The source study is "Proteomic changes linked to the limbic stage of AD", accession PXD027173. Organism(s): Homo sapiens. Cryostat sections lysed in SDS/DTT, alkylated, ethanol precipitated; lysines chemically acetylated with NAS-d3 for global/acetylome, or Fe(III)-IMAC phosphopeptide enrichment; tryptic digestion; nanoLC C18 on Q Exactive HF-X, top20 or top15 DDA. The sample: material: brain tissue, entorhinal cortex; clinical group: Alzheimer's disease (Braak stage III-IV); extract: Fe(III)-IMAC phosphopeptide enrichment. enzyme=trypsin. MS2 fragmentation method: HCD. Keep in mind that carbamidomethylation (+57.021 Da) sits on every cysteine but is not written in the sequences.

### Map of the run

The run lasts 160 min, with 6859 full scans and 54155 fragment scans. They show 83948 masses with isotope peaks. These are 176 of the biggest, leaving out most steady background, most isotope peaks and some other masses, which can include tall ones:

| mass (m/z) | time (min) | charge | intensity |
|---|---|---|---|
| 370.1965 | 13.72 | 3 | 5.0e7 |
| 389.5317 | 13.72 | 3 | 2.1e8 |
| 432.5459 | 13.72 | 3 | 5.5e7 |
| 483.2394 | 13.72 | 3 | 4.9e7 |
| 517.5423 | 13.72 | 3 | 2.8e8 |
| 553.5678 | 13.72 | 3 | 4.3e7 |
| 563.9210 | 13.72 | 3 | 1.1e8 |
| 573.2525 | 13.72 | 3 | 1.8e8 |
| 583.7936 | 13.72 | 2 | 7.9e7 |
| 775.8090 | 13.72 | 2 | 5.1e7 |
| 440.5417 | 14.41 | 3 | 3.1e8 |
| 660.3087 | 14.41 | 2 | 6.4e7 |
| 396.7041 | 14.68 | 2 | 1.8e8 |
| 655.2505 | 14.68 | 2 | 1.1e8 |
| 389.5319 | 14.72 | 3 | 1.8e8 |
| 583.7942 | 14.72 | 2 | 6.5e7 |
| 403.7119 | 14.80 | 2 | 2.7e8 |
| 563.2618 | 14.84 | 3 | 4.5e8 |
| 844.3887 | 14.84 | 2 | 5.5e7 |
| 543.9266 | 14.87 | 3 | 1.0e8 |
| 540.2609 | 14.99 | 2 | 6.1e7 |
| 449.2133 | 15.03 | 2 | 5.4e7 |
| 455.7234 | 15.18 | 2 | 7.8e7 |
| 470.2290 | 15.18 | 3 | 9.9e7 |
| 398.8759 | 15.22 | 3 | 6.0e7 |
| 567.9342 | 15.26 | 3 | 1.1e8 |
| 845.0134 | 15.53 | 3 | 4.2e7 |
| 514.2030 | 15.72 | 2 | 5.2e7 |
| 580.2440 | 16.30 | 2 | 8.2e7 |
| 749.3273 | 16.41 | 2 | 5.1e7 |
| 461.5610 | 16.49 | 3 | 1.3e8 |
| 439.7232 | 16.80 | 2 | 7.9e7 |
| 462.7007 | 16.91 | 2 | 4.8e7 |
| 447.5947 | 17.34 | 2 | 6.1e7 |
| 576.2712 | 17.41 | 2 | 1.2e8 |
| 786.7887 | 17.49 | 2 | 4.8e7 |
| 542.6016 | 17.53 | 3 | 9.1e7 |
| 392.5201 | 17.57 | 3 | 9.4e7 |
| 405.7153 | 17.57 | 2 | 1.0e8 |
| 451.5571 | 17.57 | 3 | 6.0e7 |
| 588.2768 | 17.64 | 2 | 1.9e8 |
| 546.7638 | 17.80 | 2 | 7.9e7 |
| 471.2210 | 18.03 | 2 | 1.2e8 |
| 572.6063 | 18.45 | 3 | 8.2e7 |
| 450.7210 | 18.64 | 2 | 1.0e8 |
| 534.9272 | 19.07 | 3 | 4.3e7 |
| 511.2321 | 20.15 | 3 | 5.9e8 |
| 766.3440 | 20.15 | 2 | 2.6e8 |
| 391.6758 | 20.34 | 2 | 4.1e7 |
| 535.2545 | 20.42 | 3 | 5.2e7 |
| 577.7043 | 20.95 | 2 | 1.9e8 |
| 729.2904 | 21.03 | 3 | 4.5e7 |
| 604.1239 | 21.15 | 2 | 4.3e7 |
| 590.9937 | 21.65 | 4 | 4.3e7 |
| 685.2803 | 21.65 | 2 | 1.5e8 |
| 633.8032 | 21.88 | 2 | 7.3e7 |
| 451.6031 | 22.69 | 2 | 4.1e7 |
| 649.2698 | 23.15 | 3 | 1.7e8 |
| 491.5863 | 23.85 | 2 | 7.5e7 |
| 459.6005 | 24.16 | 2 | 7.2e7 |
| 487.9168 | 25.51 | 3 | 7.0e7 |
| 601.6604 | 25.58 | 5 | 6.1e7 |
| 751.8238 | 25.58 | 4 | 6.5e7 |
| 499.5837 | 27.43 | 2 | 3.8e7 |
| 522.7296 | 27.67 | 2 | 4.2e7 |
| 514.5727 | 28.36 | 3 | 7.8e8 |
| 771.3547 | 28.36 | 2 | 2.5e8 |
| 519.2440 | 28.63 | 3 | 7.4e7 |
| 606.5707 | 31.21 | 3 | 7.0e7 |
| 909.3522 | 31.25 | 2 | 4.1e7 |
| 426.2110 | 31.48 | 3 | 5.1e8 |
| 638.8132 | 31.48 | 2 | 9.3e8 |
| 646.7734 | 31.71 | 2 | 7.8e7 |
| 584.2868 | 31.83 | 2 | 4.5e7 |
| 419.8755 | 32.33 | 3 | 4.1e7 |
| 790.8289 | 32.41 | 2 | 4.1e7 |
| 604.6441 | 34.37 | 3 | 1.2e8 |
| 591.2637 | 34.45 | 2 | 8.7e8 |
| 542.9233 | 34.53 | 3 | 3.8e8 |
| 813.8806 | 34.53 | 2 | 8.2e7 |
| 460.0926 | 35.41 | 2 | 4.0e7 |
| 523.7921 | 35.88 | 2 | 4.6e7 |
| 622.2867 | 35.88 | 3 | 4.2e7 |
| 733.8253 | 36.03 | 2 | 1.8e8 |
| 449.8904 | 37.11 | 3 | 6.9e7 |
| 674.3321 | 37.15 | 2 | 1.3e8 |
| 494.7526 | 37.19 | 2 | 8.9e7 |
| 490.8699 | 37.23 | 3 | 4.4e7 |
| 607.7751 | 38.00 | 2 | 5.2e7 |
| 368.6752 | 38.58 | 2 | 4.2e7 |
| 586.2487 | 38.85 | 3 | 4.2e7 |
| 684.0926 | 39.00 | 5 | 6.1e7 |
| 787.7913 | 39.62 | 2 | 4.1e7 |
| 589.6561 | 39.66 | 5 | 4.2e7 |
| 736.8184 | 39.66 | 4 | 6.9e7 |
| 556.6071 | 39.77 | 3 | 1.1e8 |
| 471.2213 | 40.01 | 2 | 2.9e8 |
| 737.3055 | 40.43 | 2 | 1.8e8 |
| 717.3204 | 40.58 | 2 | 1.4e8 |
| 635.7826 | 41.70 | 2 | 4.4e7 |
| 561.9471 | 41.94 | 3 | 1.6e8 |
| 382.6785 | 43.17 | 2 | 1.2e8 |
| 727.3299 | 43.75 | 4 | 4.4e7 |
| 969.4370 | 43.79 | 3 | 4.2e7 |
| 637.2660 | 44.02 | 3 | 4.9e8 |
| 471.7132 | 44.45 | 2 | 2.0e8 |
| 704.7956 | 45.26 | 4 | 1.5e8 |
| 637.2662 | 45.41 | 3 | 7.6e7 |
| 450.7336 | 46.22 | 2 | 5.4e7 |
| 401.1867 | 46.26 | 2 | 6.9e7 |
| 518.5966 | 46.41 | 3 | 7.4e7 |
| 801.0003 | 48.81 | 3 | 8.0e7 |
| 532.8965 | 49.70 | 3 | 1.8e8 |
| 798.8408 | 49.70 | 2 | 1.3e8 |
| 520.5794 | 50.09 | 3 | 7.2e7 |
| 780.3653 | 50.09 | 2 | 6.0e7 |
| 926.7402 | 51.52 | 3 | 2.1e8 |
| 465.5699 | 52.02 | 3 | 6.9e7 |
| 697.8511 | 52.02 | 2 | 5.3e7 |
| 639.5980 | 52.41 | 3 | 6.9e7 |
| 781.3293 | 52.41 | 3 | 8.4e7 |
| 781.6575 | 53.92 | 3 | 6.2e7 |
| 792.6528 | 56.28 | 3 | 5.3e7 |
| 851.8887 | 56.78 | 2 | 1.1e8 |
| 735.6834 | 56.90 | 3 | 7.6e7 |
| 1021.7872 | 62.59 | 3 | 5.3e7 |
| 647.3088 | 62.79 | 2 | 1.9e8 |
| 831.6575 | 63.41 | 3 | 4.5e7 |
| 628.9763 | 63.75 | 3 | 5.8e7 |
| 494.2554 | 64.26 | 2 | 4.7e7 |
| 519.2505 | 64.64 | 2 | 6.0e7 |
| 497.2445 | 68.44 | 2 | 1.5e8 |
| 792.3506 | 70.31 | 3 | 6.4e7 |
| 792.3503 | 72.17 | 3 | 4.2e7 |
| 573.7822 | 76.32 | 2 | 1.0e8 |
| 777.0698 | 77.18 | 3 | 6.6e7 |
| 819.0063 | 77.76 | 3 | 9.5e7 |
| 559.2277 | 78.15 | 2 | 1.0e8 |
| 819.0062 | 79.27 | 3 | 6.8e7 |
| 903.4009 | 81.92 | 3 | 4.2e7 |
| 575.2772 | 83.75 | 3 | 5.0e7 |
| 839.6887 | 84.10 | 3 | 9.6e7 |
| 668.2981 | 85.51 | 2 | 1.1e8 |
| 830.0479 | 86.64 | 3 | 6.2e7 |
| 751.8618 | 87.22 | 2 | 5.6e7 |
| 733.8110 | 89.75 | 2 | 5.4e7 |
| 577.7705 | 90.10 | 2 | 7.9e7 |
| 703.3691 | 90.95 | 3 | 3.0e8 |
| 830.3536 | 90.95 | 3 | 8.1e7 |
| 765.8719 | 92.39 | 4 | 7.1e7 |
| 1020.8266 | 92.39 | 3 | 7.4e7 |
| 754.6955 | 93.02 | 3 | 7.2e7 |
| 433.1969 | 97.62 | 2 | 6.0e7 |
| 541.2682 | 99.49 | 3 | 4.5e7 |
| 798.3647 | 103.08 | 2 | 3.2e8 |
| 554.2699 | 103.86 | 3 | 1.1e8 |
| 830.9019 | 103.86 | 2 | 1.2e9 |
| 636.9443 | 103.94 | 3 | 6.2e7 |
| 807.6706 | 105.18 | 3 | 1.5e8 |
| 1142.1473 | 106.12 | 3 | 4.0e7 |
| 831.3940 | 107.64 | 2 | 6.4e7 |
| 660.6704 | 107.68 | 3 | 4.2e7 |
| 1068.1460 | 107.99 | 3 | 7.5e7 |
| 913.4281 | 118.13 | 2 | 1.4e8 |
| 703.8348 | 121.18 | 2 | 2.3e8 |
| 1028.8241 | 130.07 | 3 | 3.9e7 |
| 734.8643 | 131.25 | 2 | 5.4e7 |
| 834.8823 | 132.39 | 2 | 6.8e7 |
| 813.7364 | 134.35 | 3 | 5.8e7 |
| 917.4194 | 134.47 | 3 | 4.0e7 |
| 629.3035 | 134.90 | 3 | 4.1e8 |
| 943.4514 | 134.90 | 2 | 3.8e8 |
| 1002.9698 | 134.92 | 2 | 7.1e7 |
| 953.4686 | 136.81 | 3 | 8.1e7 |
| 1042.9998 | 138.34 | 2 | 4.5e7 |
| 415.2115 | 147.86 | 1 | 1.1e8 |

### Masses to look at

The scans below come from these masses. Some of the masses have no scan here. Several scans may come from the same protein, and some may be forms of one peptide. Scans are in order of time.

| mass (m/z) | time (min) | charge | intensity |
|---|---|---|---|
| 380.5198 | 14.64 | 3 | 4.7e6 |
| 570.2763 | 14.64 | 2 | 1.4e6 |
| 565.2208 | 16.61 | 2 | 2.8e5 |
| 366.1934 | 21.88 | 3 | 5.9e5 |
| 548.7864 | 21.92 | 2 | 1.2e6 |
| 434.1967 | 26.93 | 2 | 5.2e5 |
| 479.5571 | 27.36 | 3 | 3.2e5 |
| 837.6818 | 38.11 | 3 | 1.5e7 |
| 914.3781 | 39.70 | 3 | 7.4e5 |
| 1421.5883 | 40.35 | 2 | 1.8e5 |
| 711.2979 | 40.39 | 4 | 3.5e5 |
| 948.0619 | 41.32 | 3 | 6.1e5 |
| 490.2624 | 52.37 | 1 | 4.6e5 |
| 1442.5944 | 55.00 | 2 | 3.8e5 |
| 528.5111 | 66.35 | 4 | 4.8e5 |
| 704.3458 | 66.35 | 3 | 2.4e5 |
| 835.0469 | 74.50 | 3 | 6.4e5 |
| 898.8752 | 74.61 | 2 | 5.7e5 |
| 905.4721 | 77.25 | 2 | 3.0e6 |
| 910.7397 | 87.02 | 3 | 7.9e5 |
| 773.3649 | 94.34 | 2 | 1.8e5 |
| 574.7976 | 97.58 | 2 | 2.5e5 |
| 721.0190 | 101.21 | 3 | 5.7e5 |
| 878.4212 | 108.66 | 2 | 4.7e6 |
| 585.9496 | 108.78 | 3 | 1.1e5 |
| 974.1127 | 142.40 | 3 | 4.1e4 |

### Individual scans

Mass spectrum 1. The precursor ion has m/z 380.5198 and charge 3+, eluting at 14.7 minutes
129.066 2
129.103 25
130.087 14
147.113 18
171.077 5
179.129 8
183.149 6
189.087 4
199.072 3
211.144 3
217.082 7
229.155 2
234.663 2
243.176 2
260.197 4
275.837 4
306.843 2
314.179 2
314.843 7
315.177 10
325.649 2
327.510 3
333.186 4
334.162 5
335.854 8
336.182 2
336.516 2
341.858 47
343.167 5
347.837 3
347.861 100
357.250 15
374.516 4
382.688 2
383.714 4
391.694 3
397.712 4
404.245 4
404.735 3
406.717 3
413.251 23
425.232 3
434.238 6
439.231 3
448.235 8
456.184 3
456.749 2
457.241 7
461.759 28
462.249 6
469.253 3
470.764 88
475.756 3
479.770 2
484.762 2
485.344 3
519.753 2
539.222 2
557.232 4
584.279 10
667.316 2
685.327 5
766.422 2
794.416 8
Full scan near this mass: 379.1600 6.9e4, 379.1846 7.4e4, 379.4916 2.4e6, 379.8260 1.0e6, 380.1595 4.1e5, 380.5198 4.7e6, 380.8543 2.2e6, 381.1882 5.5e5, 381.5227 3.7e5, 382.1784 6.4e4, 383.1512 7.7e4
Marked peaks: y1-H2O = 129.103 | y1-NH3 = 130.087 | y1 = 147.113 | y3++ = 179.129 | internal PL-CO = 183.149 | a2 = 189.087 | b2-H2O = 199.072 | internal PL = 211.144 | b2 = 217.082 | y4-NH3++ = 234.663 | y4++ = 243.176 | y2 = 260.197 | b6-H3PO4++ = 343.167 | parent-H3PO4+++ = 347.861 | y3 = 357.250 | parent-H2O+++ = 374.516 | b7-H3PO4++ = 391.694 | y7-H3PO4++ = 413.251 | b8-H3PO4++ = 448.235 | y8-H3PO4++ = 470.764 | y4 = 485.344 | y8++ = 519.753 | b5-H3PO4 = 557.232 | b6-H3PO4 = 685.327
Rank 1: TDS[Phospho]RDKPLK
Assignment confidence: very strong, 99%
Also possible: nothing close
From: Peptidyl-prolyl cis-trans isomerase B (PPIB, P23284)

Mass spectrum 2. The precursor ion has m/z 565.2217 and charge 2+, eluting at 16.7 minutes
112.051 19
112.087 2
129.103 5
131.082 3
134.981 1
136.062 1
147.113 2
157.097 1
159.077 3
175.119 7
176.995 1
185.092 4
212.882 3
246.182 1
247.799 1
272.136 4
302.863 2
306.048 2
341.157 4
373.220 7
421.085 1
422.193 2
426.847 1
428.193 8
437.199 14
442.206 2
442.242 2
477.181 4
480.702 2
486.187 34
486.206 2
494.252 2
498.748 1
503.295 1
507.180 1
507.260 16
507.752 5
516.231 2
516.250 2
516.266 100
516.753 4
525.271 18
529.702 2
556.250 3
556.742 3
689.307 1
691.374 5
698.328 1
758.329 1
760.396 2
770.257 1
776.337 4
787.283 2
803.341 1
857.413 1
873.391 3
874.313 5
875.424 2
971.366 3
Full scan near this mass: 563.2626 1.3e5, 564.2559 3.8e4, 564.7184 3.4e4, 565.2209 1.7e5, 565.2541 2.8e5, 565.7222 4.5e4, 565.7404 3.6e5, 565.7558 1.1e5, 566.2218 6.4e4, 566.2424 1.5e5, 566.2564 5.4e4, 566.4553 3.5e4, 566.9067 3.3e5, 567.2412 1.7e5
Marked peaks: immonium R-NH3 = 112.087 | a2 = 131.082 | b2 = 159.077 | y1 = 175.119 | y3 = 373.220 | y8-H3PO4++ = 437.199 | y4-H3PO4 = 442.242 | y8-H2O++ = 477.181 | y8++ = 486.187 | parent-H3PO4++ = 516.231 | y9++ = 529.702 | y6-H3PO4 = 689.307 | y6-NH3 = 770.257 | y7-H3PO4 = 776.337 | y6 = 787.283 | y8-H3PO4 = 873.391 | y7 = 874.313 | y8 = 971.366
Rank 1: ASPSCSS[Phospho]PTR
Assignment confidence: strong, 90%
Also possible: ASPSCS[Phospho]SPTR, very weak, 5%
The fragments leave the site open.
From: NOP protein chaperone 1 (NOPCHAP1, Q8N5I9)

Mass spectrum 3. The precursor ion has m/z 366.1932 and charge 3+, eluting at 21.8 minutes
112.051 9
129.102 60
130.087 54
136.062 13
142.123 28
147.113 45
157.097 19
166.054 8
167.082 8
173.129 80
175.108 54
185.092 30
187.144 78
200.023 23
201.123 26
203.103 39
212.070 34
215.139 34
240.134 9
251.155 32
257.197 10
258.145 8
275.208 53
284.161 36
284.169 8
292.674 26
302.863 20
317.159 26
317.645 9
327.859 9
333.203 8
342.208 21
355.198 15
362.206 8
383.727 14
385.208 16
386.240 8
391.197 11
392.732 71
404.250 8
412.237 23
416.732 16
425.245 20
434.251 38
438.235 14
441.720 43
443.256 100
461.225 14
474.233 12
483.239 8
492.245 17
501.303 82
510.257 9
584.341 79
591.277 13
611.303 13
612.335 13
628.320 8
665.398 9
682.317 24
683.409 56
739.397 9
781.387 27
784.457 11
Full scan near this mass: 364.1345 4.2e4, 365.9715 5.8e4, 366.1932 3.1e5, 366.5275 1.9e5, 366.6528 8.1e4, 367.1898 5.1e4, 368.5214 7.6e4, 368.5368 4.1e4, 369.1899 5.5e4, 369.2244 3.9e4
Marked peaks: y1-H2O = 129.102 | y1-NH3 = 130.087 | y1 = 147.113 | internal TV-CO = 173.129 | internal TT-CO = 175.108 | internal TT-H2O = 185.092 | a2 = 187.144 | internal TV = 201.123 | internal TT = 203.103 | b2 = 215.139 | internal EK-H2O = 240.134 | y4++ = 251.155 | y2-H2O = 257.197 | internal EK = 258.145 | y2 = 275.208 | y5-H3PO4++ = 292.674 | y6-H3PO4++ = 342.208 | internal PEK = 355.198 | y3-H2O = 386.240 | y6++ = 391.197 | y7-H3PO4++ = 392.732 | y3 = 404.250 | y7++ = 441.720 | y8-H3PO4++ = 443.256 | y8-H2O++ = 483.239 | y8++ = 492.245 | y4 = 501.303 | y5-H3PO4 = 584.341 | y5 = 682.317 | y6-H3PO4 = 683.409 | y6 = 781.387 | y7-H3PO4 = 784.457
Rank 1: ITTVT[Phospho]PEKK
Assignment confidence: very strong, 99%
Also possible: nothing close
From: Band 4.1-like protein 3 (EPB41L3, Q9Y2J2)

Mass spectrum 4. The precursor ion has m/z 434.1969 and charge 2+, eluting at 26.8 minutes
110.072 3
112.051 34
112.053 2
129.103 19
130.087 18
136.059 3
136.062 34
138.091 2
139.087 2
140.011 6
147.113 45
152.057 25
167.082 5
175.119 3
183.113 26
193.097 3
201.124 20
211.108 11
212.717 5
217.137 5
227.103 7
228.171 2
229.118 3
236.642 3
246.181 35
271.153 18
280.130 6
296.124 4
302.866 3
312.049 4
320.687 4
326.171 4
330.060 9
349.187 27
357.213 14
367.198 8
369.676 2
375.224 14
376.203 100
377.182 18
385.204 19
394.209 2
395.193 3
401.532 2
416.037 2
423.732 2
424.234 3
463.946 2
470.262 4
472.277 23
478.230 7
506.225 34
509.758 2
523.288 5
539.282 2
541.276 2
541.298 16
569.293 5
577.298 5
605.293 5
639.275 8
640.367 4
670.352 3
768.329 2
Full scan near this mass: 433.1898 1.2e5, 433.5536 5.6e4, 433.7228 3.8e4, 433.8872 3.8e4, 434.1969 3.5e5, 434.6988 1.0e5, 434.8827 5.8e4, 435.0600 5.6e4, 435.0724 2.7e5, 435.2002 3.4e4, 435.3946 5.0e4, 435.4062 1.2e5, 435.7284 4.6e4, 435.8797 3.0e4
Marked peaks: no ion series assigned
Rank 1: unassigned

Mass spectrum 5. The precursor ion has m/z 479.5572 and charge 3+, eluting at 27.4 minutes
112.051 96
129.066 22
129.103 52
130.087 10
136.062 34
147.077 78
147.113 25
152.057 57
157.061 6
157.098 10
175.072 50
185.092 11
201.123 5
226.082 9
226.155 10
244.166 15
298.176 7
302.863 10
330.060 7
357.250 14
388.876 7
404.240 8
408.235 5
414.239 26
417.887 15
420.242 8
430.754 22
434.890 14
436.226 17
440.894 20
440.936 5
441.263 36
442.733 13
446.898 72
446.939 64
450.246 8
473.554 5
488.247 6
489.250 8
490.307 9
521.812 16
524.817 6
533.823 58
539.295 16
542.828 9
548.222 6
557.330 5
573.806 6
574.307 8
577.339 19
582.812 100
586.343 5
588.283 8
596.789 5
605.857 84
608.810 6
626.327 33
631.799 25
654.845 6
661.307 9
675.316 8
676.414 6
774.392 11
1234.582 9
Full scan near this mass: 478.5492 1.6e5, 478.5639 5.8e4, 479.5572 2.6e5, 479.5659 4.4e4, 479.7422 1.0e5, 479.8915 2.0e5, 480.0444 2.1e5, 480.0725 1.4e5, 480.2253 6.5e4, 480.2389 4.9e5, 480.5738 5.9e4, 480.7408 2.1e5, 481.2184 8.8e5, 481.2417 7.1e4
Marked peaks: y1-H2O = 129.103 | y1-NH3 = 130.087 | a2 = 147.077 | y1 = 147.113 | b2-H2O = 157.061 | b2 = 175.072 | y3 = 357.250 | parent-H3PO4+++ = 446.898 | parent-H2O+++ = 473.554 | y9-H3PO4++ = 539.295 | y10-H3PO4++ = 582.812 | y9++ = 588.283 | b11-H3PO4++ = 596.789 | y11-H3PO4++ = 626.327 | y10++ = 631.799 | y11++ = 675.316
Rank 1: SSSSKLS[Phospho]RS[Phospho]PLK
Assignment confidence: weak, 55%
Also possible: SSSS[Phospho]KLSRS[Phospho]PLK, very weak, 20%; SSSS[Phospho]KLS[Phospho]RSPLK, very weak, 10%
The fragments leave the site open.
From: Band 4.1-like protein 3 (EPB41L3, Q9Y2J2)

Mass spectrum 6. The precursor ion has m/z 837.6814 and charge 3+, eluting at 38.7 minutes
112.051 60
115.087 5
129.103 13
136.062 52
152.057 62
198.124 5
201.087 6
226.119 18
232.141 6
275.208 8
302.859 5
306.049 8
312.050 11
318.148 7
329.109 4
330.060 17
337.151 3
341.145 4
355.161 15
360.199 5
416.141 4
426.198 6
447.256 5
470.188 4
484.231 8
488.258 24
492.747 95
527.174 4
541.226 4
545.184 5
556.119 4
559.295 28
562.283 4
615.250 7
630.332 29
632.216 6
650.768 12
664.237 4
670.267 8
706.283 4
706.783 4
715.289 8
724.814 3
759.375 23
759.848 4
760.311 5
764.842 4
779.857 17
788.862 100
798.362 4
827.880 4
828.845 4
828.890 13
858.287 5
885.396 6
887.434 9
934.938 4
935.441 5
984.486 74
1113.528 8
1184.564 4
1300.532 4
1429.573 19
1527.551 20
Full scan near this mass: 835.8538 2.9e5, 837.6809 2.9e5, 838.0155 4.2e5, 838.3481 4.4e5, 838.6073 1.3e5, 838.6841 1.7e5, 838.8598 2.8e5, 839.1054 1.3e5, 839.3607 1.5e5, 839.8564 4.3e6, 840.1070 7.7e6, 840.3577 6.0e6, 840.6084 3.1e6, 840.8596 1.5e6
Marked peaks: internal PQ-CO = 198.124 | internal EA = 201.087 | internal PQ = 226.119 | y2 = 232.141 | b4-H3PO4 = 329.109 | internal EPQ-H2O = 337.151 | internal PDQ = 341.145 | internal EPQ = 355.161 | y3 = 360.199 | b5-H3PO4 = 416.141 | internal AEPQ = 426.198 | internal PDQE = 470.188 | y10-NH3++ = 484.231 | y5 = 488.258 | y10++ = 492.747 | b10-NH3++ = 527.174 | internal PDQEA = 541.226 | b6-H3PO4 = 545.184 | y6 = 559.295 | b12-H3PO4++ = 615.250 | y7 = 630.332 | b7-H3PO4 = 632.216 | b13-H3PO4++ = 650.768 | b12++ = 664.237 | internal PDQEAE = 670.267 | b14-H3PO4++ = 715.289 | y8 = 759.375 | b8-H3PO4 = 760.311 | b8 = 858.287 | y9 = 887.434 | y18++ = 934.938 | y18++ isotope = 935.441 | y10 = 984.486 | y11 = 1113.528 | y12 = 1184.564 | b13-H3PO4 = 1300.532 | b14-H3PO4 = 1429.573 | b14 = 1527.551
Rank 1: S[Phospho]GSDSESKPDQEAEPQEAAGAQGR
Assignment confidence: weak, 55%
Also possible: SGSDS[Phospho]ESKPDQEAEPQEAAGAQGR, very weak, 20%; SGS[Phospho]DSESKPDQEAEPQEAAGAQGR, very weak, 15%
The fragments leave the site open.
From: Band 4.1-like protein 3 (EPB41L3, Q9Y2J2)

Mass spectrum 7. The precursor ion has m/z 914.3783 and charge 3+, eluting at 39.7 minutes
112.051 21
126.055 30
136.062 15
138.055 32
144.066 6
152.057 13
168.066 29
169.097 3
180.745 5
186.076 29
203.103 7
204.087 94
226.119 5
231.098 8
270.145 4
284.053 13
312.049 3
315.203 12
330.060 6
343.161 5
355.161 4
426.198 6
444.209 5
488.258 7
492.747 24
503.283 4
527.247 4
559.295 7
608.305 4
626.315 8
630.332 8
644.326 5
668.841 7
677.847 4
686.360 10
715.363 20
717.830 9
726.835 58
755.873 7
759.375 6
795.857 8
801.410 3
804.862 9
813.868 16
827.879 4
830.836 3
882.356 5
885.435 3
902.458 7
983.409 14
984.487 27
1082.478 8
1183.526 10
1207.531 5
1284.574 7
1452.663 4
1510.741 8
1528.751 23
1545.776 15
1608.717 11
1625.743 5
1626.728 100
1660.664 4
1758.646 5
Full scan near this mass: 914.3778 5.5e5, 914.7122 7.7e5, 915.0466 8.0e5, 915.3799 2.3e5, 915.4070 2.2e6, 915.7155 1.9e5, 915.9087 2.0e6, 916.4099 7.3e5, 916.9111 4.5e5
Marked peaks: a2 = 203.103 | b2 = 231.098 | y5 = 488.258 | y10++ = 492.747 | y6 = 559.295 | y7 = 630.332 | y8 = 759.375 | y10 = 984.487
Rank 1: TES[Phospho]GSDSESKPDQEAEPQEAAGAQGR
Assignment confidence: very weak, 15%
Also possible: TESGS[Phospho]DSESKPDQEAEPQEAAGAQGR, very weak, 15%; TESGSDSES[Phospho]KPDQEAEPQEAAGAQGR, very weak, 15%; TESGSDS[Phospho]ESKPDQEAEPQEAAGAQGR, very weak, 10%
The fragments leave the site open.
From: Band 4.1-like protein 3 (EPB41L3, Q9Y2J2), if the peptide is right

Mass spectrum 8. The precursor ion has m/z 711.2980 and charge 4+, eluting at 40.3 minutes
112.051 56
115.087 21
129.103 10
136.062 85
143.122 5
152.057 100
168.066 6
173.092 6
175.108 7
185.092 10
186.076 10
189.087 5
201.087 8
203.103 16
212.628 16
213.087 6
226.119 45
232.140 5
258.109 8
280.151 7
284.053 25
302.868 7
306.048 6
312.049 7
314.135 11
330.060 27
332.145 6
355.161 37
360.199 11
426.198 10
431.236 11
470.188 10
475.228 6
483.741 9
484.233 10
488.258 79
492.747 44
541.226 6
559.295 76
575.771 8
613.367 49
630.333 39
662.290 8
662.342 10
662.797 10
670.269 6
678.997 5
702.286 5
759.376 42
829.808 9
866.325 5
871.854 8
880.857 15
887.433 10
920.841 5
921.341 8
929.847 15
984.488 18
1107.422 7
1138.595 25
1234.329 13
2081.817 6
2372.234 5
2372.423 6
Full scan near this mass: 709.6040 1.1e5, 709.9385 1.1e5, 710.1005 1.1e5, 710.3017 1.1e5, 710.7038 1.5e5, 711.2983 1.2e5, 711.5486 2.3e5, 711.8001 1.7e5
Marked peaks: a2 = 175.108 | b2-H2O = 185.092 | b2 = 203.103 | y2 = 232.140 | y6++ = 280.151 | b3-H2O = 314.135 | b3 = 332.145 | internal EPQ = 355.161 | y3 = 360.199 | internal AEPQ = 426.198 | y4 = 431.236 | internal PDQE = 470.188 | y10-H2O++ = 483.741 | y10-NH3++ = 484.233 | y5 = 488.258 | y10++ = 492.747 | internal PDQEA = 541.226 | y6 = 559.295 | y7 = 630.333 | internal PDQEAE = 670.269 | y8 = 759.376 | b15++ = 829.808 | b17-H3PO4++ = 880.857 | y9 = 887.433 | b17-H2O++ = 920.841 | b17-NH3++ = 921.341 | b17++ = 929.847 | y10 = 984.488
Rank 1: TTESGS[Phospho]DSESKPDQEAEPQEAAGAQGR
Assignment confidence: very weak, 25%
Also possible: TTESGSDS[Phospho]ESKPDQEAEPQEAAGAQGR, very weak, 25%; TTESGSDSES[Phospho]KPDQEAEPQEAAGAQGR, very weak, 25%; TTES[Phospho]GSDSESKPDQEAEPQEAAGAQGR, very weak, 15%
The fragments leave the site open.
From: Band 4.1-like protein 3 (EPB41L3, Q9Y2J2)

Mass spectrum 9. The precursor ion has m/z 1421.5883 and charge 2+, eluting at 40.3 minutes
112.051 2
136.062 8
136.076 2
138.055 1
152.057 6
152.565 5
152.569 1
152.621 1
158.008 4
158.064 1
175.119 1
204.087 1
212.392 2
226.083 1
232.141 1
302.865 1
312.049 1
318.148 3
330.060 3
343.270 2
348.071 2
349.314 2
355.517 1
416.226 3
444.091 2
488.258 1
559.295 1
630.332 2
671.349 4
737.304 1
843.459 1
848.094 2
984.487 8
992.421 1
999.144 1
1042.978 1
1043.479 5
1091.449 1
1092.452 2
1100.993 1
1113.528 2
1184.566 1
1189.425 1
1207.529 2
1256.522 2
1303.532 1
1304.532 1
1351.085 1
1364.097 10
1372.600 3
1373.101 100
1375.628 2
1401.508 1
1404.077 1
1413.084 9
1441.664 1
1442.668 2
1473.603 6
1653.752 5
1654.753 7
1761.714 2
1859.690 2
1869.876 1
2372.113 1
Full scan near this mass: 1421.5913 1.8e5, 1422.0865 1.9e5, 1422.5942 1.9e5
Marked peaks: y1 = 175.119 | y2 = 232.141 | y5 = 488.258 | y6 = 559.295 | y7 = 630.332 | y10 = 984.487 | y20++ = 1042.978 | b11-H3PO4 = 1091.449 | b11-H3PO4 isotope = 1092.452 | y11 = 1113.528 | y12 = 1184.566 | b11 = 1189.425 | y24-NH3++ = 1207.529 | b13-H3PO4 = 1303.532 | b13-H3PO4 isotope = 1304.532 | parent-H3PO4++ = 1372.600 | b13 = 1401.508 | parent-NH3++ = 1413.084 | y14 = 1441.664 | y14 isotope = 1442.668 | y16 = 1653.752 | y16 isotope = 1654.753
Rank 1: T[Phospho]TESGSDSESKPDQEAEPQEAAGAQGR
Assignment confidence: weak, 45%
Also possible: TTES[Phospho]GSDSESKPDQEAEPQEAAGAQGR, very weak, 20%; TTESGS[Phospho]DSESKPDQEAEPQEAAGAQGR, very weak, 15%; TT[Phospho]ESGSDSESKPDQEAEPQEAAGAQGR, very weak, 10%
The fragments leave the site open.
From: Band 4.1-like protein 3 (EPB41L3, Q9Y2J2)

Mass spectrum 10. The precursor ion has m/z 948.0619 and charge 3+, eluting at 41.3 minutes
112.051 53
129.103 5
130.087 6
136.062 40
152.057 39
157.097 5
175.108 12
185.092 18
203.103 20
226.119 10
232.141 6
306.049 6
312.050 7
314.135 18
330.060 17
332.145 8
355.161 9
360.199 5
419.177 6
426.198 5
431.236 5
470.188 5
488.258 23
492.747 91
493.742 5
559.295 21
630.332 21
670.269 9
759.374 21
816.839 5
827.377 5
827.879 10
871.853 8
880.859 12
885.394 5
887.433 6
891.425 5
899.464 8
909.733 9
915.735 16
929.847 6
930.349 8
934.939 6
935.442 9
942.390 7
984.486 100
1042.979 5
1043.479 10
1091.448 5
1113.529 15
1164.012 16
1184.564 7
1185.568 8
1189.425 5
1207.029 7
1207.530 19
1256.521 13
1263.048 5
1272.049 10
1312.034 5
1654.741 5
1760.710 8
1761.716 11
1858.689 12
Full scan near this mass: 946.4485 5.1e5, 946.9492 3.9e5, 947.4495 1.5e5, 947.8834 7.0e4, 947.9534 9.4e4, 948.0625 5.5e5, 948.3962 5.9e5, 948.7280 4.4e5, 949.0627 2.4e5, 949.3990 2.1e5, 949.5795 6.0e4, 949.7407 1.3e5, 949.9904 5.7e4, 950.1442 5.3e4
Marked peaks: a2 = 175.108 | b2-H2O = 185.092 | b2 = 203.103 | internal PQ = 226.119 | y2 = 232.141 | b3-H2O = 314.135 | b3 = 332.145 | internal EPQ = 355.161 | y3 = 360.199 | b4 = 419.177 | internal AEPQ = 426.198 | y4 = 431.236 | internal PDQE = 470.188 | y5 = 488.258 | y10++ = 492.747 | y6 = 559.295 | y7 = 630.332 | internal PDQEAE = 670.269 | y8 = 759.374 | y16++ = 827.377 | y16++ isotope = 827.879 | b17-H3PO4++ = 880.859 | y9 = 887.433 | y17++ = 891.425 | b17++ = 929.847 | b17++ isotope = 930.349 | y18++ = 934.939 | y18++ isotope = 935.442 | parent-NH3+++ = 942.390 | y10 = 984.486 | y20++ = 1042.979 | y20++ isotope = 1043.479 | b11-H3PO4 = 1091.448 | y11 = 1113.529 | y12 = 1184.564 | y12 isotope = 1185.568 | b11 = 1189.425 | y24-H3PO4++ = 1207.029 | y25-NH3++ = 1312.034 | b17-H3PO4 = 1760.710 | b17-H3PO4 isotope = 1761.716 | b17 = 1858.689
Rank 1: TTESGS[Phospho]DSESKPDQEAEPQEAAGAQGR
Assignment confidence: strong, 90%
Also possible: TTESGSDS[Phospho]ESKPDQEAEPQEAAGAQGR, very weak, 5%
The fragments leave the site open.
From: Band 4.1-like protein 3 (EPB41L3, Q9Y2J2)

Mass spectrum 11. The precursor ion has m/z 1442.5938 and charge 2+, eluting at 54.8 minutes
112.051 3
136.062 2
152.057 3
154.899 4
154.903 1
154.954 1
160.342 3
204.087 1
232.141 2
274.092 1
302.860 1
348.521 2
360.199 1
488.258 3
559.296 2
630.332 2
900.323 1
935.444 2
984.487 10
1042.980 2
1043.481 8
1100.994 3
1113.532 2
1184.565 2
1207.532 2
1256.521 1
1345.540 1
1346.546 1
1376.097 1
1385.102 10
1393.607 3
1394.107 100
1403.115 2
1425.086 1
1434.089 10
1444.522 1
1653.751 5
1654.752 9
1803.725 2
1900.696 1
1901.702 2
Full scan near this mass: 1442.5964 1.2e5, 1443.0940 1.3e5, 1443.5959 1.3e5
Marked peaks: y2 = 232.141 | y3 = 360.199 | y5 = 488.258 | y6 = 559.296 | y7 = 630.332 | y10 = 984.487 | y20++ = 1042.980 | y11 = 1113.532 | y12 = 1184.565 | b13-H3PO4 = 1345.540 | b13-H3PO4 isotope = 1346.546 | parent-H3PO4++ = 1393.607 | parent-NH3++ = 1434.089 | y16 = 1653.751 | y16 isotope = 1654.752 | b17 = 1900.696 | b17 isotope = 1901.702
Rank 1: [Acetyl]-TTES[Phospho]GSDSESKPDQEAEPQEAAGAQGR
Assignment confidence: very weak, 25%
Also possible: [Acetyl]-TTESGS[Phospho]DSESKPDQEAEPQEAAGAQGR, very weak, 25%; [Acetyl]-T[Phospho]TESGSDSESKPDQEAEPQEAAGAQGR, very weak, 15%; [Acetyl]-TT[Phospho]ESGSDSESKPDQEAEPQEAAGAQGR, very weak, 15%
The fragments leave the site open.
From: Band 4.1-like protein 3 (EPB41L3, Q9Y2J2)

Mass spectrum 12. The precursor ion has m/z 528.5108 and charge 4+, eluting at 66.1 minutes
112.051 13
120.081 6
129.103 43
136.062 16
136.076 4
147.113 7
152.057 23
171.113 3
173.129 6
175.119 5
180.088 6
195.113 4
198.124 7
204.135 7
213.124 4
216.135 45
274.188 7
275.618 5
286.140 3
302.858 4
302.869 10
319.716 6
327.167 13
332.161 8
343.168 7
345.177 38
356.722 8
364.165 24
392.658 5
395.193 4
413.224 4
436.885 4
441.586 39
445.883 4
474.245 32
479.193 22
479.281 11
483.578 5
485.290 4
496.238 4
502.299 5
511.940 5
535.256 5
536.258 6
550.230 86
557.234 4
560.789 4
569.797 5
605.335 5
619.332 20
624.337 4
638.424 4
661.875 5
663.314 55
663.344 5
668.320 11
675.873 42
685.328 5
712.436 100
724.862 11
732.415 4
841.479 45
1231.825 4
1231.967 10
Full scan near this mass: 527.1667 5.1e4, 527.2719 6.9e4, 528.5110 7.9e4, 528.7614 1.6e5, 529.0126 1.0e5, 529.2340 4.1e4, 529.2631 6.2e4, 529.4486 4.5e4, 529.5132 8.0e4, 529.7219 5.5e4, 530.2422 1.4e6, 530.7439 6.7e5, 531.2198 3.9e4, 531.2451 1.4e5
Marked peaks: y1-H2O = 129.103 | y1 = 147.113 | y2 = 204.135 | y5++ = 275.618 | y6++ = 332.161 | b6-H3PO4++ = 343.168 | y3 = 364.165 | b11+++ = 445.883 | y4 = 479.193 | b12+++ = 483.578 | y5 = 550.230 | b5-H3PO4 = 557.234 | b10-H3PO4++ = 569.797 | b11-H3PO4++ = 619.332 | y6 = 663.314 | b11++ = 668.320 | b12-H3PO4++ = 675.873 | b6-H3PO4 = 685.328 | b12++ = 724.862 | b13-H3PO4++ = 732.415
Rank 1: T[Phospho]DSRDKPLKDVIIADCGK
Assignment confidence: weak, 50%
Also possible: TDS[Phospho]RDKPLKDVIIADCGK, weak, 50%
The fragments leave the site open.
From: Peptidyl-prolyl cis-trans isomerase B (PPIB, P23284)

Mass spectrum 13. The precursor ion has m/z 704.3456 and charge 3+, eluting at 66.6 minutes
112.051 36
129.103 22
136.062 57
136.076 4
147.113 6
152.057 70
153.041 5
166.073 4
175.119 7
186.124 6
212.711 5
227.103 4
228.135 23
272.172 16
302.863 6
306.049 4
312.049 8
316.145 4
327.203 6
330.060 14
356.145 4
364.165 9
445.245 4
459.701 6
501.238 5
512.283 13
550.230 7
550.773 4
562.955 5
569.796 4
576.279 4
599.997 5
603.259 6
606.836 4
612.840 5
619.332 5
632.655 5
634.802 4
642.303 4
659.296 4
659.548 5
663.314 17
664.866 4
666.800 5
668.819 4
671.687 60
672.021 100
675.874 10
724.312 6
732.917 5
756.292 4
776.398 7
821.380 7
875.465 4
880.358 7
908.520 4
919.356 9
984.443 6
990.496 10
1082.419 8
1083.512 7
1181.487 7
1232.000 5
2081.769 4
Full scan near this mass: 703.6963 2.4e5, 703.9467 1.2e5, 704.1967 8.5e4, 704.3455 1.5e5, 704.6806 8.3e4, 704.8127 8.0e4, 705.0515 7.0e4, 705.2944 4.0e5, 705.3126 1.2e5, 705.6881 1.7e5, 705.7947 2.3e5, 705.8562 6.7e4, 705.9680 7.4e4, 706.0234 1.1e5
Marked peaks: y1-H2O = 129.103 | y1 = 147.113 | y2-H2O = 186.124 | y3 = 364.165 | b9-H3PO4++ = 512.283 | y5 = 550.230 | b10-H3PO4++ = 569.796 | b11-H3PO4++ = 619.332 | y6 = 663.314 | y12++ = 664.866 | parent-H3PO4+++ = 671.687 | parent-H3PO4+++ isotope = 672.021 | b12-H3PO4++ = 675.874 | y7 = 776.398 | y8 = 875.465 | b7 = 880.358 | y9 = 990.496
Rank 1: T[Phospho]DSRDKPLKDVIIADCGK
Assignment confidence: moderate, 80%
Also possible: TDS[Phospho]RDKPLKDVIIADCGK, very weak, 20%
The fragments leave the site open.
From: Peptidyl-prolyl cis-trans isomerase B (PPIB, P23284)

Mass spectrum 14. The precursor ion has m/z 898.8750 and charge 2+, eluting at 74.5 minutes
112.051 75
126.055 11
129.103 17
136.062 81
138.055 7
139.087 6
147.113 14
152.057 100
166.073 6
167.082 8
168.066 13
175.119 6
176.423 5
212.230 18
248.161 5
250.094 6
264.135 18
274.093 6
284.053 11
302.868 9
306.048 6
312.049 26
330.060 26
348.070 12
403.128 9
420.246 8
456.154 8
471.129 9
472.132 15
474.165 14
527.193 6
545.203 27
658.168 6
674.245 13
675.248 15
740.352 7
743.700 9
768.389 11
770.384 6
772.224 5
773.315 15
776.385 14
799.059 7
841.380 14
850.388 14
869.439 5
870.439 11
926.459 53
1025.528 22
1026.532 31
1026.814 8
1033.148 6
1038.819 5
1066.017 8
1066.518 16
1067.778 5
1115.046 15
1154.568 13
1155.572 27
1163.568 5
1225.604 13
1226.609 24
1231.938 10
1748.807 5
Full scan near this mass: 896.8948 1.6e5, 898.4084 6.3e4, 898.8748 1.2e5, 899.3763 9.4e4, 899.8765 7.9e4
Marked peaks: y1-H2O = 129.103 | y1 = 147.113 | y2 = 248.161 | b4-H3PO4 = 403.128 | y4 = 420.246 | b5-H3PO4 = 474.165 | b6-H3PO4 = 545.203 | b7-H3PO4 = 674.245 | y7 = 768.389 | b7 = 772.224 | b8-H3PO4 = 773.315 | y8 = 869.439 | y9 = 926.459 | y10 = 1025.528 | y11 = 1154.568 | y12 = 1225.604
Rank 1: DSMS[Phospho]AAEVGTGQYATTK
Assignment confidence: moderate, 80%
Also possible: DS[Phospho]MSAAEVGTGQYATTK, very weak, 15%
The fragments leave the site open.
From: a variant or close relative of Band 4.1-like protein 3 (EPB41L3, Q9Y2J2)

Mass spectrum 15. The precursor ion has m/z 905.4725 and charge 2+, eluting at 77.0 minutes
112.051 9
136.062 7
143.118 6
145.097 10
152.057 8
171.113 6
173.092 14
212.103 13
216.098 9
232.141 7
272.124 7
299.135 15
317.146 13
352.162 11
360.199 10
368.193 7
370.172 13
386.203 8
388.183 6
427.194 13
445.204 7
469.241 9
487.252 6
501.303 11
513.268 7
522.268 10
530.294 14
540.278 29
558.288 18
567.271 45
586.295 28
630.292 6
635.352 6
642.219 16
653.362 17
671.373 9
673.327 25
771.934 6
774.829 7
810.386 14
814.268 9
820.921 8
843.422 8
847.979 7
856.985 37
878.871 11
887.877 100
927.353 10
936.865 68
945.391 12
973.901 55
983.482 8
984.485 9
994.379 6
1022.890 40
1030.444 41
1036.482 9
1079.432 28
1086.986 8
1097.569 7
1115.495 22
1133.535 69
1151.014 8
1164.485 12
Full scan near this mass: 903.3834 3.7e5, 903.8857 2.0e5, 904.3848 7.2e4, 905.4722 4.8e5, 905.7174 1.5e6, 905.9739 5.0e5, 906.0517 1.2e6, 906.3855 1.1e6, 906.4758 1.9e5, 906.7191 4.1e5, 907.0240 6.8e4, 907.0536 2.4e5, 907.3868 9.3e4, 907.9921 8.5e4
Marked peaks: a2 = 143.118 | b2 = 171.113 | b4-H2O = 368.193 | b4 = 386.203 | b5-H2O = 469.241 | b5 = 487.252 | y4 = 501.303 | y9-NH3++ = 540.278 | y8 = 983.482 | y8 isotope = 984.485
Rank 1: GISQTNLITTVT[Phospho]PEKK
Assignment confidence: very weak, 35%
Also possible: GISQTNLIT[Phospho]TVTPEKK, very weak, 30%; GISQTNLITT[Phospho]VTPEKK, very weak, 20%
The fragments leave the site open.
From: Band 4.1-like protein 3 (EPB41L3, Q9Y2J2)

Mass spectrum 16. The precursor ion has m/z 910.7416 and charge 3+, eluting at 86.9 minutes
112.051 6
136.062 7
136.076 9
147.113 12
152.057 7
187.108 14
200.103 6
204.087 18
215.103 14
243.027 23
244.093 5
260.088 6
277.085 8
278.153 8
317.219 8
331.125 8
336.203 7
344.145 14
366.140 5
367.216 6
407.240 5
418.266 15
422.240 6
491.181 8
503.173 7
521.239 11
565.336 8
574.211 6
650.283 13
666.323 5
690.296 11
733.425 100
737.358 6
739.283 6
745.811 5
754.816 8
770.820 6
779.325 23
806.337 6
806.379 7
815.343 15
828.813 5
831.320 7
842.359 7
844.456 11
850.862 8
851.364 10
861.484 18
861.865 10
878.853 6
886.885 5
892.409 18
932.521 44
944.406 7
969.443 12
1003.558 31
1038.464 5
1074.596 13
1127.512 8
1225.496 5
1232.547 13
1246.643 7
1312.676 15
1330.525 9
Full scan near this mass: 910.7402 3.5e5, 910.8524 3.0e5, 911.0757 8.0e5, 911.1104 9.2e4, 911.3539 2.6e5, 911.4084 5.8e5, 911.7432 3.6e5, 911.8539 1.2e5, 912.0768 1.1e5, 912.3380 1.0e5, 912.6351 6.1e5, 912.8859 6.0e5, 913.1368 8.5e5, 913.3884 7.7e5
Marked peaks: immonium Y = 136.076 | y1 = 147.113 | internal AQ = 200.103 | internal GDA = 244.093 | internal SGD = 260.088 | y3 = 317.219 | internal ASGD = 331.125 | b3 = 336.203 | y7++ = 367.216 | b4 = 407.240 | y4 = 418.266 | y8-H2O++ = 422.240 | y5 = 565.336 | b14-H3PO4++ = 650.283 | b7 = 666.323 | y7 = 733.425 | b8 = 737.358 | b9-H3PO4 = 806.379 | b18-H3PO4++ = 815.343 | b17++ = 828.813 | y8-NH3 = 844.456 | b19-H3PO4++ = 850.862 | b19-H3PO4++ isotope = 851.364 | y8 = 861.484 | y9 = 932.521 | b10-H3PO4 = 969.443 | y10 = 1003.558 | y11 = 1074.596 | b12-H3PO4 = 1127.512 | b12 = 1225.496 | y13 = 1246.643
Rank 1: VVHASGDAS[Phospho]YSAGDSGDAAAQPAFTGIK
Assignment confidence: moderate, 80%
Also possible: VVHASGDASYS[Phospho]AGDSGDAAAQPAFTGIK, very weak, 15%
The fragments leave the site open.
From: Band 4.1-like protein 3 (EPB41L3, Q9Y2J2)

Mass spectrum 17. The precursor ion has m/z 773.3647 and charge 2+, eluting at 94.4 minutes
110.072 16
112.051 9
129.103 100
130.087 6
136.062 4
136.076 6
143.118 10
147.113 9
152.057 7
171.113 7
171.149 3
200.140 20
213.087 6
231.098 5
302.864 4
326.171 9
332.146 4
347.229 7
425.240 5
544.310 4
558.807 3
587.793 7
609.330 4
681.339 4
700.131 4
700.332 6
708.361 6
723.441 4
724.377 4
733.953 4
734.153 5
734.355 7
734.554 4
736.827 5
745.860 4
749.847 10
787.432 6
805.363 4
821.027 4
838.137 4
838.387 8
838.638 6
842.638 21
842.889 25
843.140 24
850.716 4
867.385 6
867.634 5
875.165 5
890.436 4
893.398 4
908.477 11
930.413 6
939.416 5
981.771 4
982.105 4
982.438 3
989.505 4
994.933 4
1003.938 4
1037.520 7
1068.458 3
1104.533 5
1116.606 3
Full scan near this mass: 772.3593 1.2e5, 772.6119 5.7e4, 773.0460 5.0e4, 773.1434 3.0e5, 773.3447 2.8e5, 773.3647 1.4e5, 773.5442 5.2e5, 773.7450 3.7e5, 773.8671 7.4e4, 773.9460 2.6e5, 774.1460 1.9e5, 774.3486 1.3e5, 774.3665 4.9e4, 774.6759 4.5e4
Marked peaks: y1-H2O = 129.103 | y1-NH3 = 130.087 | y1 = 147.113 | b2-H2O = 213.087 | b2 = 231.098 | b3 = 332.146 | y6 = 544.310 | y12-H3PO4++ = 558.807 | y13-H3PO4++ = 609.330 | parent-H3PO4++ = 724.377 | y9 = 787.432 | y12-H3PO4 = 1116.606
Rank 1: TETIS[Phospho]FGSVSPGGVK
Assignment confidence: strong, 85%
Also possible: nothing close
From: Band 4.1-like protein 3 (EPB41L3, Q9Y2J2)

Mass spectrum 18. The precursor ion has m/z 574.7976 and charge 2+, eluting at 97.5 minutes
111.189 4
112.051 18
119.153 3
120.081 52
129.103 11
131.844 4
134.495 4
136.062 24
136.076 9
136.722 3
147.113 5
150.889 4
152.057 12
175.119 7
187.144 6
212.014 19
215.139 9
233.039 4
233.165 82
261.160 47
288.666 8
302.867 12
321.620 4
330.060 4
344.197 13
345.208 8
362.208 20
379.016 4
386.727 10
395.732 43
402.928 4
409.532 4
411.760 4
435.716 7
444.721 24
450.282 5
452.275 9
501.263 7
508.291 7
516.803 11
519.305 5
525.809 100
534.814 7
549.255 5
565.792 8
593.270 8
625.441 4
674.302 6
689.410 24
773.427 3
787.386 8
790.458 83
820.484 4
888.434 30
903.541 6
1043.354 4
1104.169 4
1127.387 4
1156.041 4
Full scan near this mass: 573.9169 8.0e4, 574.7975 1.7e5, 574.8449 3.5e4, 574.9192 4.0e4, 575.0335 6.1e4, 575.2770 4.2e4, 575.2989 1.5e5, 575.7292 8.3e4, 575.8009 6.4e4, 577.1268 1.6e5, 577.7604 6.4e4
Marked peaks: immonium F = 120.081 | y1 = 175.119 | internal LT-CO = 187.144 | internal LT = 215.139 | a2 = 233.165 | b2 = 261.160 | y5-H3PO4++ = 288.666 | b3-H2O = 344.197 | y6-H3PO4++ = 345.208 | b3 = 362.208 | y7-H3PO4++ = 395.732 | y7-H2O++ = 435.716 | y7++ = 444.721 | y3 = 450.282 | y8-H3PO4++ = 452.275 | y8++ = 501.263 | y4-H3PO4 = 519.305 | parent-H3PO4++ = 525.809 | parent-H2O++ = 565.792 | y5 = 674.302 | y6-H3PO4 = 689.410 | y6 = 787.386 | y7-H3PO4 = 790.458 | y7 = 888.434 | y8-H3PO4 = 903.541
Rank 1: FLTLGS[Phospho]KFR
Assignment confidence: very strong, 99%
Also possible: nothing close
From: Band 4.1-like protein 3 (EPB41L3, Q9Y2J2) (or a close relative)

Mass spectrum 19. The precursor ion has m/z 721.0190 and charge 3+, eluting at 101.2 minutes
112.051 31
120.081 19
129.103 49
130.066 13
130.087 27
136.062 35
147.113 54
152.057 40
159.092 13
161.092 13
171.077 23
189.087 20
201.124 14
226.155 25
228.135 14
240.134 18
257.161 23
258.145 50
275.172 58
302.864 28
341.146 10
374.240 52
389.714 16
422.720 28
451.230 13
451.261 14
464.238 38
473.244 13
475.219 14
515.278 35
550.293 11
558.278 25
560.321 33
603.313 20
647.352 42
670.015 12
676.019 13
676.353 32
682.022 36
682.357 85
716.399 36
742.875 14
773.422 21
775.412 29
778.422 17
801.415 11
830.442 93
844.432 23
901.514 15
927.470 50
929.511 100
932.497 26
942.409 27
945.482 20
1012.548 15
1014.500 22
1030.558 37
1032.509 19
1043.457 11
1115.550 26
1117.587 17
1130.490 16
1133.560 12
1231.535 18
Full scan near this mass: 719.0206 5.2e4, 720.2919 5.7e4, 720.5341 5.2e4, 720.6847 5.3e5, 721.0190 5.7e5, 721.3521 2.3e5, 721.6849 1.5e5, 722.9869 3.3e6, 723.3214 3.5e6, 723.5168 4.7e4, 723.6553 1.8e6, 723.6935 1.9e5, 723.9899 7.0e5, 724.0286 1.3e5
Marked peaks: immonium F = 120.081 | y1-H2O = 129.103 | y1-NH3 = 130.087 | y1 = 147.113 | immonium W = 159.092 | internal TS-CO = 161.092 | internal TS-H2O = 171.077 | internal TS = 189.087 | internal VT = 201.124 | b2 = 226.155 | internal VQ = 228.135 | y2-H2O = 257.161 | y2-NH3 = 258.145 | y2 = 275.172 | y3 = 374.240 | y7-H3PO4++ = 422.720 | y8-H3PO4++ = 473.244 | internal PTEF = 475.219 | b11-H2O++ = 550.293 | y4 = 560.321 | b5 = 603.313 | y5 = 647.352 | b6 = 716.399 | b7 = 773.422 | y6 = 775.412 | b8 = 830.442 | y7-H3PO4 = 844.432 | a9 = 901.514 | b9 = 929.511 | y7 = 942.409 | y8-H3PO4 = 945.482 | b10-H2O = 1012.548 | b10 = 1030.558 | y9-H3PO4 = 1032.509 | y8 = 1043.457 | b11 = 1117.587 | y9 = 1130.490 | y10-H3PO4 = 1133.560 | y10 = 1231.535
Rank 1: KPTEFIGGVTSTS[Phospho]QSWVQK with an M+1 precursor
Assignment confidence: very strong, 98%
Also possible: nothing close
From: Band 4.1-like protein 3 (EPB41L3, Q9Y2J2)

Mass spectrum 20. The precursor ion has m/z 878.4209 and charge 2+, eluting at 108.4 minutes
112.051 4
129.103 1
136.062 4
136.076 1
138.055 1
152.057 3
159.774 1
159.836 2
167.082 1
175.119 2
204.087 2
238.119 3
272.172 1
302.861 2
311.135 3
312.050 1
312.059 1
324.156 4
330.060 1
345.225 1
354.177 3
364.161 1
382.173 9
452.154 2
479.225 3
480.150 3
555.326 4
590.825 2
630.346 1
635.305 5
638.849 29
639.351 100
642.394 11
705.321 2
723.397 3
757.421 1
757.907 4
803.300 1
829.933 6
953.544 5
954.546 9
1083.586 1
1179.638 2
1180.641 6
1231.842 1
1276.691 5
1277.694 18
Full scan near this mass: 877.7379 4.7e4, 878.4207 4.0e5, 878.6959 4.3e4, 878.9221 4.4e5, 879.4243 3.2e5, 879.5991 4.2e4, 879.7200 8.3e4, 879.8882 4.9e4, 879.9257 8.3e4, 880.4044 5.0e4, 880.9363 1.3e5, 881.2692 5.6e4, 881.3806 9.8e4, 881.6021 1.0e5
Marked peaks: y1 = 175.119 | b4-H3PO4 = 311.135 | b3 = 312.059 | internal PPE = 324.156 | y3 = 345.225 | b5-H3PO4 = 382.173 | a5 = 452.154 | b6-H3PO4 = 479.225 | b5 = 480.150 | internal PPEPVD = 635.305 | y12++ = 638.849 | y6 = 642.394 | b8-H3PO4 = 705.321 | y7 = 757.421 | b8 = 803.300 | y9 = 953.544 | y11 = 1179.638 | y12 = 1276.691
Rank 1: SGS[Phospho]PAPPEPVDPSLGLR
Assignment confidence: moderate, 75%
Also possible: S[Phospho]GSPAPPEPVDPSLGLR, very weak, 25%
The fragments leave the site open.
From: BAI1-associated protein 3 (BAIAP3, O94812)

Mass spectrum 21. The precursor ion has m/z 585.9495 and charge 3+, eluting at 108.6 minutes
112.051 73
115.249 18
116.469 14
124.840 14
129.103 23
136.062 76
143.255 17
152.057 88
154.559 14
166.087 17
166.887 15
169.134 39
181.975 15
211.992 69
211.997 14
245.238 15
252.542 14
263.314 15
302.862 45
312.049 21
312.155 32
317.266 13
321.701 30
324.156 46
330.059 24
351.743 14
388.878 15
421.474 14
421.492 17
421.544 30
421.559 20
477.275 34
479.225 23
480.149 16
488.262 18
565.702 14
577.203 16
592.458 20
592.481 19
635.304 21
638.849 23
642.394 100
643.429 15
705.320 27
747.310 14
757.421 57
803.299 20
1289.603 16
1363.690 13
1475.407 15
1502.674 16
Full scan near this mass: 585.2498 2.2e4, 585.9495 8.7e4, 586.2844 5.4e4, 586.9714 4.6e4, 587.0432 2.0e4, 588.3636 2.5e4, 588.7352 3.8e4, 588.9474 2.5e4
Marked peaks: internal PVD = 312.155 | y6++ = 321.701 | internal PPE = 324.156 | y9++ = 477.275 | b6-H3PO4 = 479.225 | b5 = 480.149 | b6 = 577.203 | internal PPEPVD = 635.304 | y12++ = 638.849 | y6 = 642.394 | b8-H3PO4 = 705.320 | y7 = 757.421 | b8 = 803.299
Rank 1: SGS[Phospho]PAPPEPVDPSLGLR
Assignment confidence: weak, 55%
Also possible: S[Phospho]GSPAPPEPVDPSLGLR, very weak, 35%
The fragments leave the site open.
From: BAI1-associated protein 3 (BAIAP3, O94812)

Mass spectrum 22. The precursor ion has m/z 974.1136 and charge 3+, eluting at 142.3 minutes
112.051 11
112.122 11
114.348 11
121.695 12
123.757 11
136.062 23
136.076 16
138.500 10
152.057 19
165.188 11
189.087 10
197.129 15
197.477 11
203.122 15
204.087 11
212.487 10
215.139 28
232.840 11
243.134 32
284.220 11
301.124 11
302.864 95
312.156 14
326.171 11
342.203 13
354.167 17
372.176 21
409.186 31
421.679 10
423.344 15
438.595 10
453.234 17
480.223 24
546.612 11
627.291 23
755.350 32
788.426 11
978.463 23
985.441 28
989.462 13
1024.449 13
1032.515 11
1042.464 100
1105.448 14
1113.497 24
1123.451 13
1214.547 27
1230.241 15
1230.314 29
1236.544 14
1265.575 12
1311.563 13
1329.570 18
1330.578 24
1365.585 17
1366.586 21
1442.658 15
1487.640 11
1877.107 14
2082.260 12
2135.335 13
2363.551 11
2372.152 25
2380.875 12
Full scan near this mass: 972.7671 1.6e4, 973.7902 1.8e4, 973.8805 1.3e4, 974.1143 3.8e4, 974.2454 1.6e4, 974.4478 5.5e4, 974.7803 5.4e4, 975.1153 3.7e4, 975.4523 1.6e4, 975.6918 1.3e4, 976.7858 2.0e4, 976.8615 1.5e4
Marked peaks: a2 = 215.139 | b2 = 243.134 | internal IEV = 342.203 | b3-H2O = 354.167 | b3 = 372.176 | y3 = 409.186 | b4-H2O = 453.234 | y4 = 480.223 | y5 = 627.291 | y6 = 755.350 | y9-CH4SO = 978.463 | y8 = 985.441 | y9-H2O = 1024.449 | y9 = 1042.464 | b10-H2O = 1105.448 | y10 = 1113.497 | b10 = 1123.451 | y11 = 1214.547 | b11 = 1236.544 | y12-CH4SO = 1265.575 | y12-H2O = 1311.563 | y12 = 1329.570 | y12 isotope = 1330.578 | b12 = 1365.585 | b12 isotope = 1366.586 | y13 = 1442.658
Rank 1: EIEVDSS[Phospho]PSVLEILDTAGTEQFASM[Oxidation]R
Assignment confidence: moderate, 75%
Also possible: EIEVDS[Phospho]SPSVLEILDTAGTEQFASM[Oxidation]R, very weak, 15%
The fragments leave the site open.
From: Ras-related protein Rap-2a (RAP2A, P10114) (or a close relative)

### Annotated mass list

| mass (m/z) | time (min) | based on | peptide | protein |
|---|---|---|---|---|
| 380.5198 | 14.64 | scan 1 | TDS[Phospho]RDKPLK | PPIB |
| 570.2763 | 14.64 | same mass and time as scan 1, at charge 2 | TDS[Phospho]RDKPLK | PPIB |
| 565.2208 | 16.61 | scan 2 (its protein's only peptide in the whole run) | ASPSCSS[Phospho]PTR (site uncertain) | NOPCHAP1 (rests on one peptide) |
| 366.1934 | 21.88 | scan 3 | ITTVT[Phospho]PEKK | EPB41L3 |
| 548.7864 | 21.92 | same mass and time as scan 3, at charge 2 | ITTVT[Phospho]PEKK | EPB41L3 |
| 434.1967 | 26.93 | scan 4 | not assigned | - |
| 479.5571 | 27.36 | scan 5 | SSSSKLS[Phospho]RS[Phospho]PLK (site uncertain) | EPB41L3 |
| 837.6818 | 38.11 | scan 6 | S[Phospho]GSDSESKPDQEAEPQEAAGAQGR (site uncertain) | EPB41L3 |
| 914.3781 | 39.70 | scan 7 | TES[Phospho]GSDSESKPDQEAEPQEAAGAQGR (only a guess) | EPB41L3, if the peptide is right |
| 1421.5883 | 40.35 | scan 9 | T[Phospho]TESGSDSESKPDQEAEPQEAAGAQGR (site uncertain) | EPB41L3 |
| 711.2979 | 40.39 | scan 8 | TTESGS[Phospho]DSESKPDQEAEPQEAAGAQGR (site uncertain) | EPB41L3 |
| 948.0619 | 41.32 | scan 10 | TTESGS[Phospho]DSESKPDQEAEPQEAAGAQGR (site uncertain) | EPB41L3 |
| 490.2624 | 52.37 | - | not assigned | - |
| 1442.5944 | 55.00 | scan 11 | [Acetyl]-TTES[Phospho]GSDSESKPDQEAEPQEAAGAQGR (site uncertain) | EPB41L3 |
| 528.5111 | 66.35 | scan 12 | T[Phospho]DSRDKPLKDVIIADCGK (site uncertain) | PPIB |
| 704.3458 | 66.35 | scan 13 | T[Phospho]DSRDKPLKDVIIADCGK (site uncertain) | PPIB |
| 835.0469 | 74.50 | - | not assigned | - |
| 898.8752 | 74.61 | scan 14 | DSMS[Phospho]AAEVGTGQYATTK (site uncertain) | a variant or close relative of EPB41L3 |
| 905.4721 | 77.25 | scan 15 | GISQTNLITTVT[Phospho]PEKK (site uncertain) | EPB41L3 |
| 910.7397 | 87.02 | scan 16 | VVHASGDAS[Phospho]YSAGDSGDAAAQPAFTGIK (site uncertain) | EPB41L3 |
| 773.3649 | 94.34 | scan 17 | TETIS[Phospho]FGSVSPGGVK | EPB41L3 |
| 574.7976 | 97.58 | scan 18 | FLTLGS[Phospho]KFR | EPB41L3 (or a close relative) |
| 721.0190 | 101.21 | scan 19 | KPTEFIGGVTSTS[Phospho]QSWVQK with an M+1 precursor | EPB41L3 |
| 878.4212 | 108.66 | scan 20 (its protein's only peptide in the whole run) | SGS[Phospho]PAPPEPVDPSLGLR (site uncertain) | BAIAP3 (rests on one peptide) |
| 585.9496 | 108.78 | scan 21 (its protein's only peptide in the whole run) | SGS[Phospho]PAPPEPVDPSLGLR (site uncertain) | BAIAP3 (rests on one peptide) |
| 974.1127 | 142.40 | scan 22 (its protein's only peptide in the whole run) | EIEVDSS[Phospho]PSVLEILDTAGTEQFASM[Oxidation]R (site uncertain) | RAP2A (or a close relative) (rests on one peptide) |

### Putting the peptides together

- Scans 1, 12 and 13: 2 peptides of Peptidyl-prolyl cis-trans isomerase B (PPIB, P23284). These scans cover residues 187-204 of its 216 residues.
- Scans 3, 5, 6, 8, 9, 10, 11, 14, 15, 16, 17, 18 and 19: 10 peptides of Band 4.1-like protein 3 (EPB41L3, Q9Y2J2) or of its close relatives. Scan 7 may belong here too.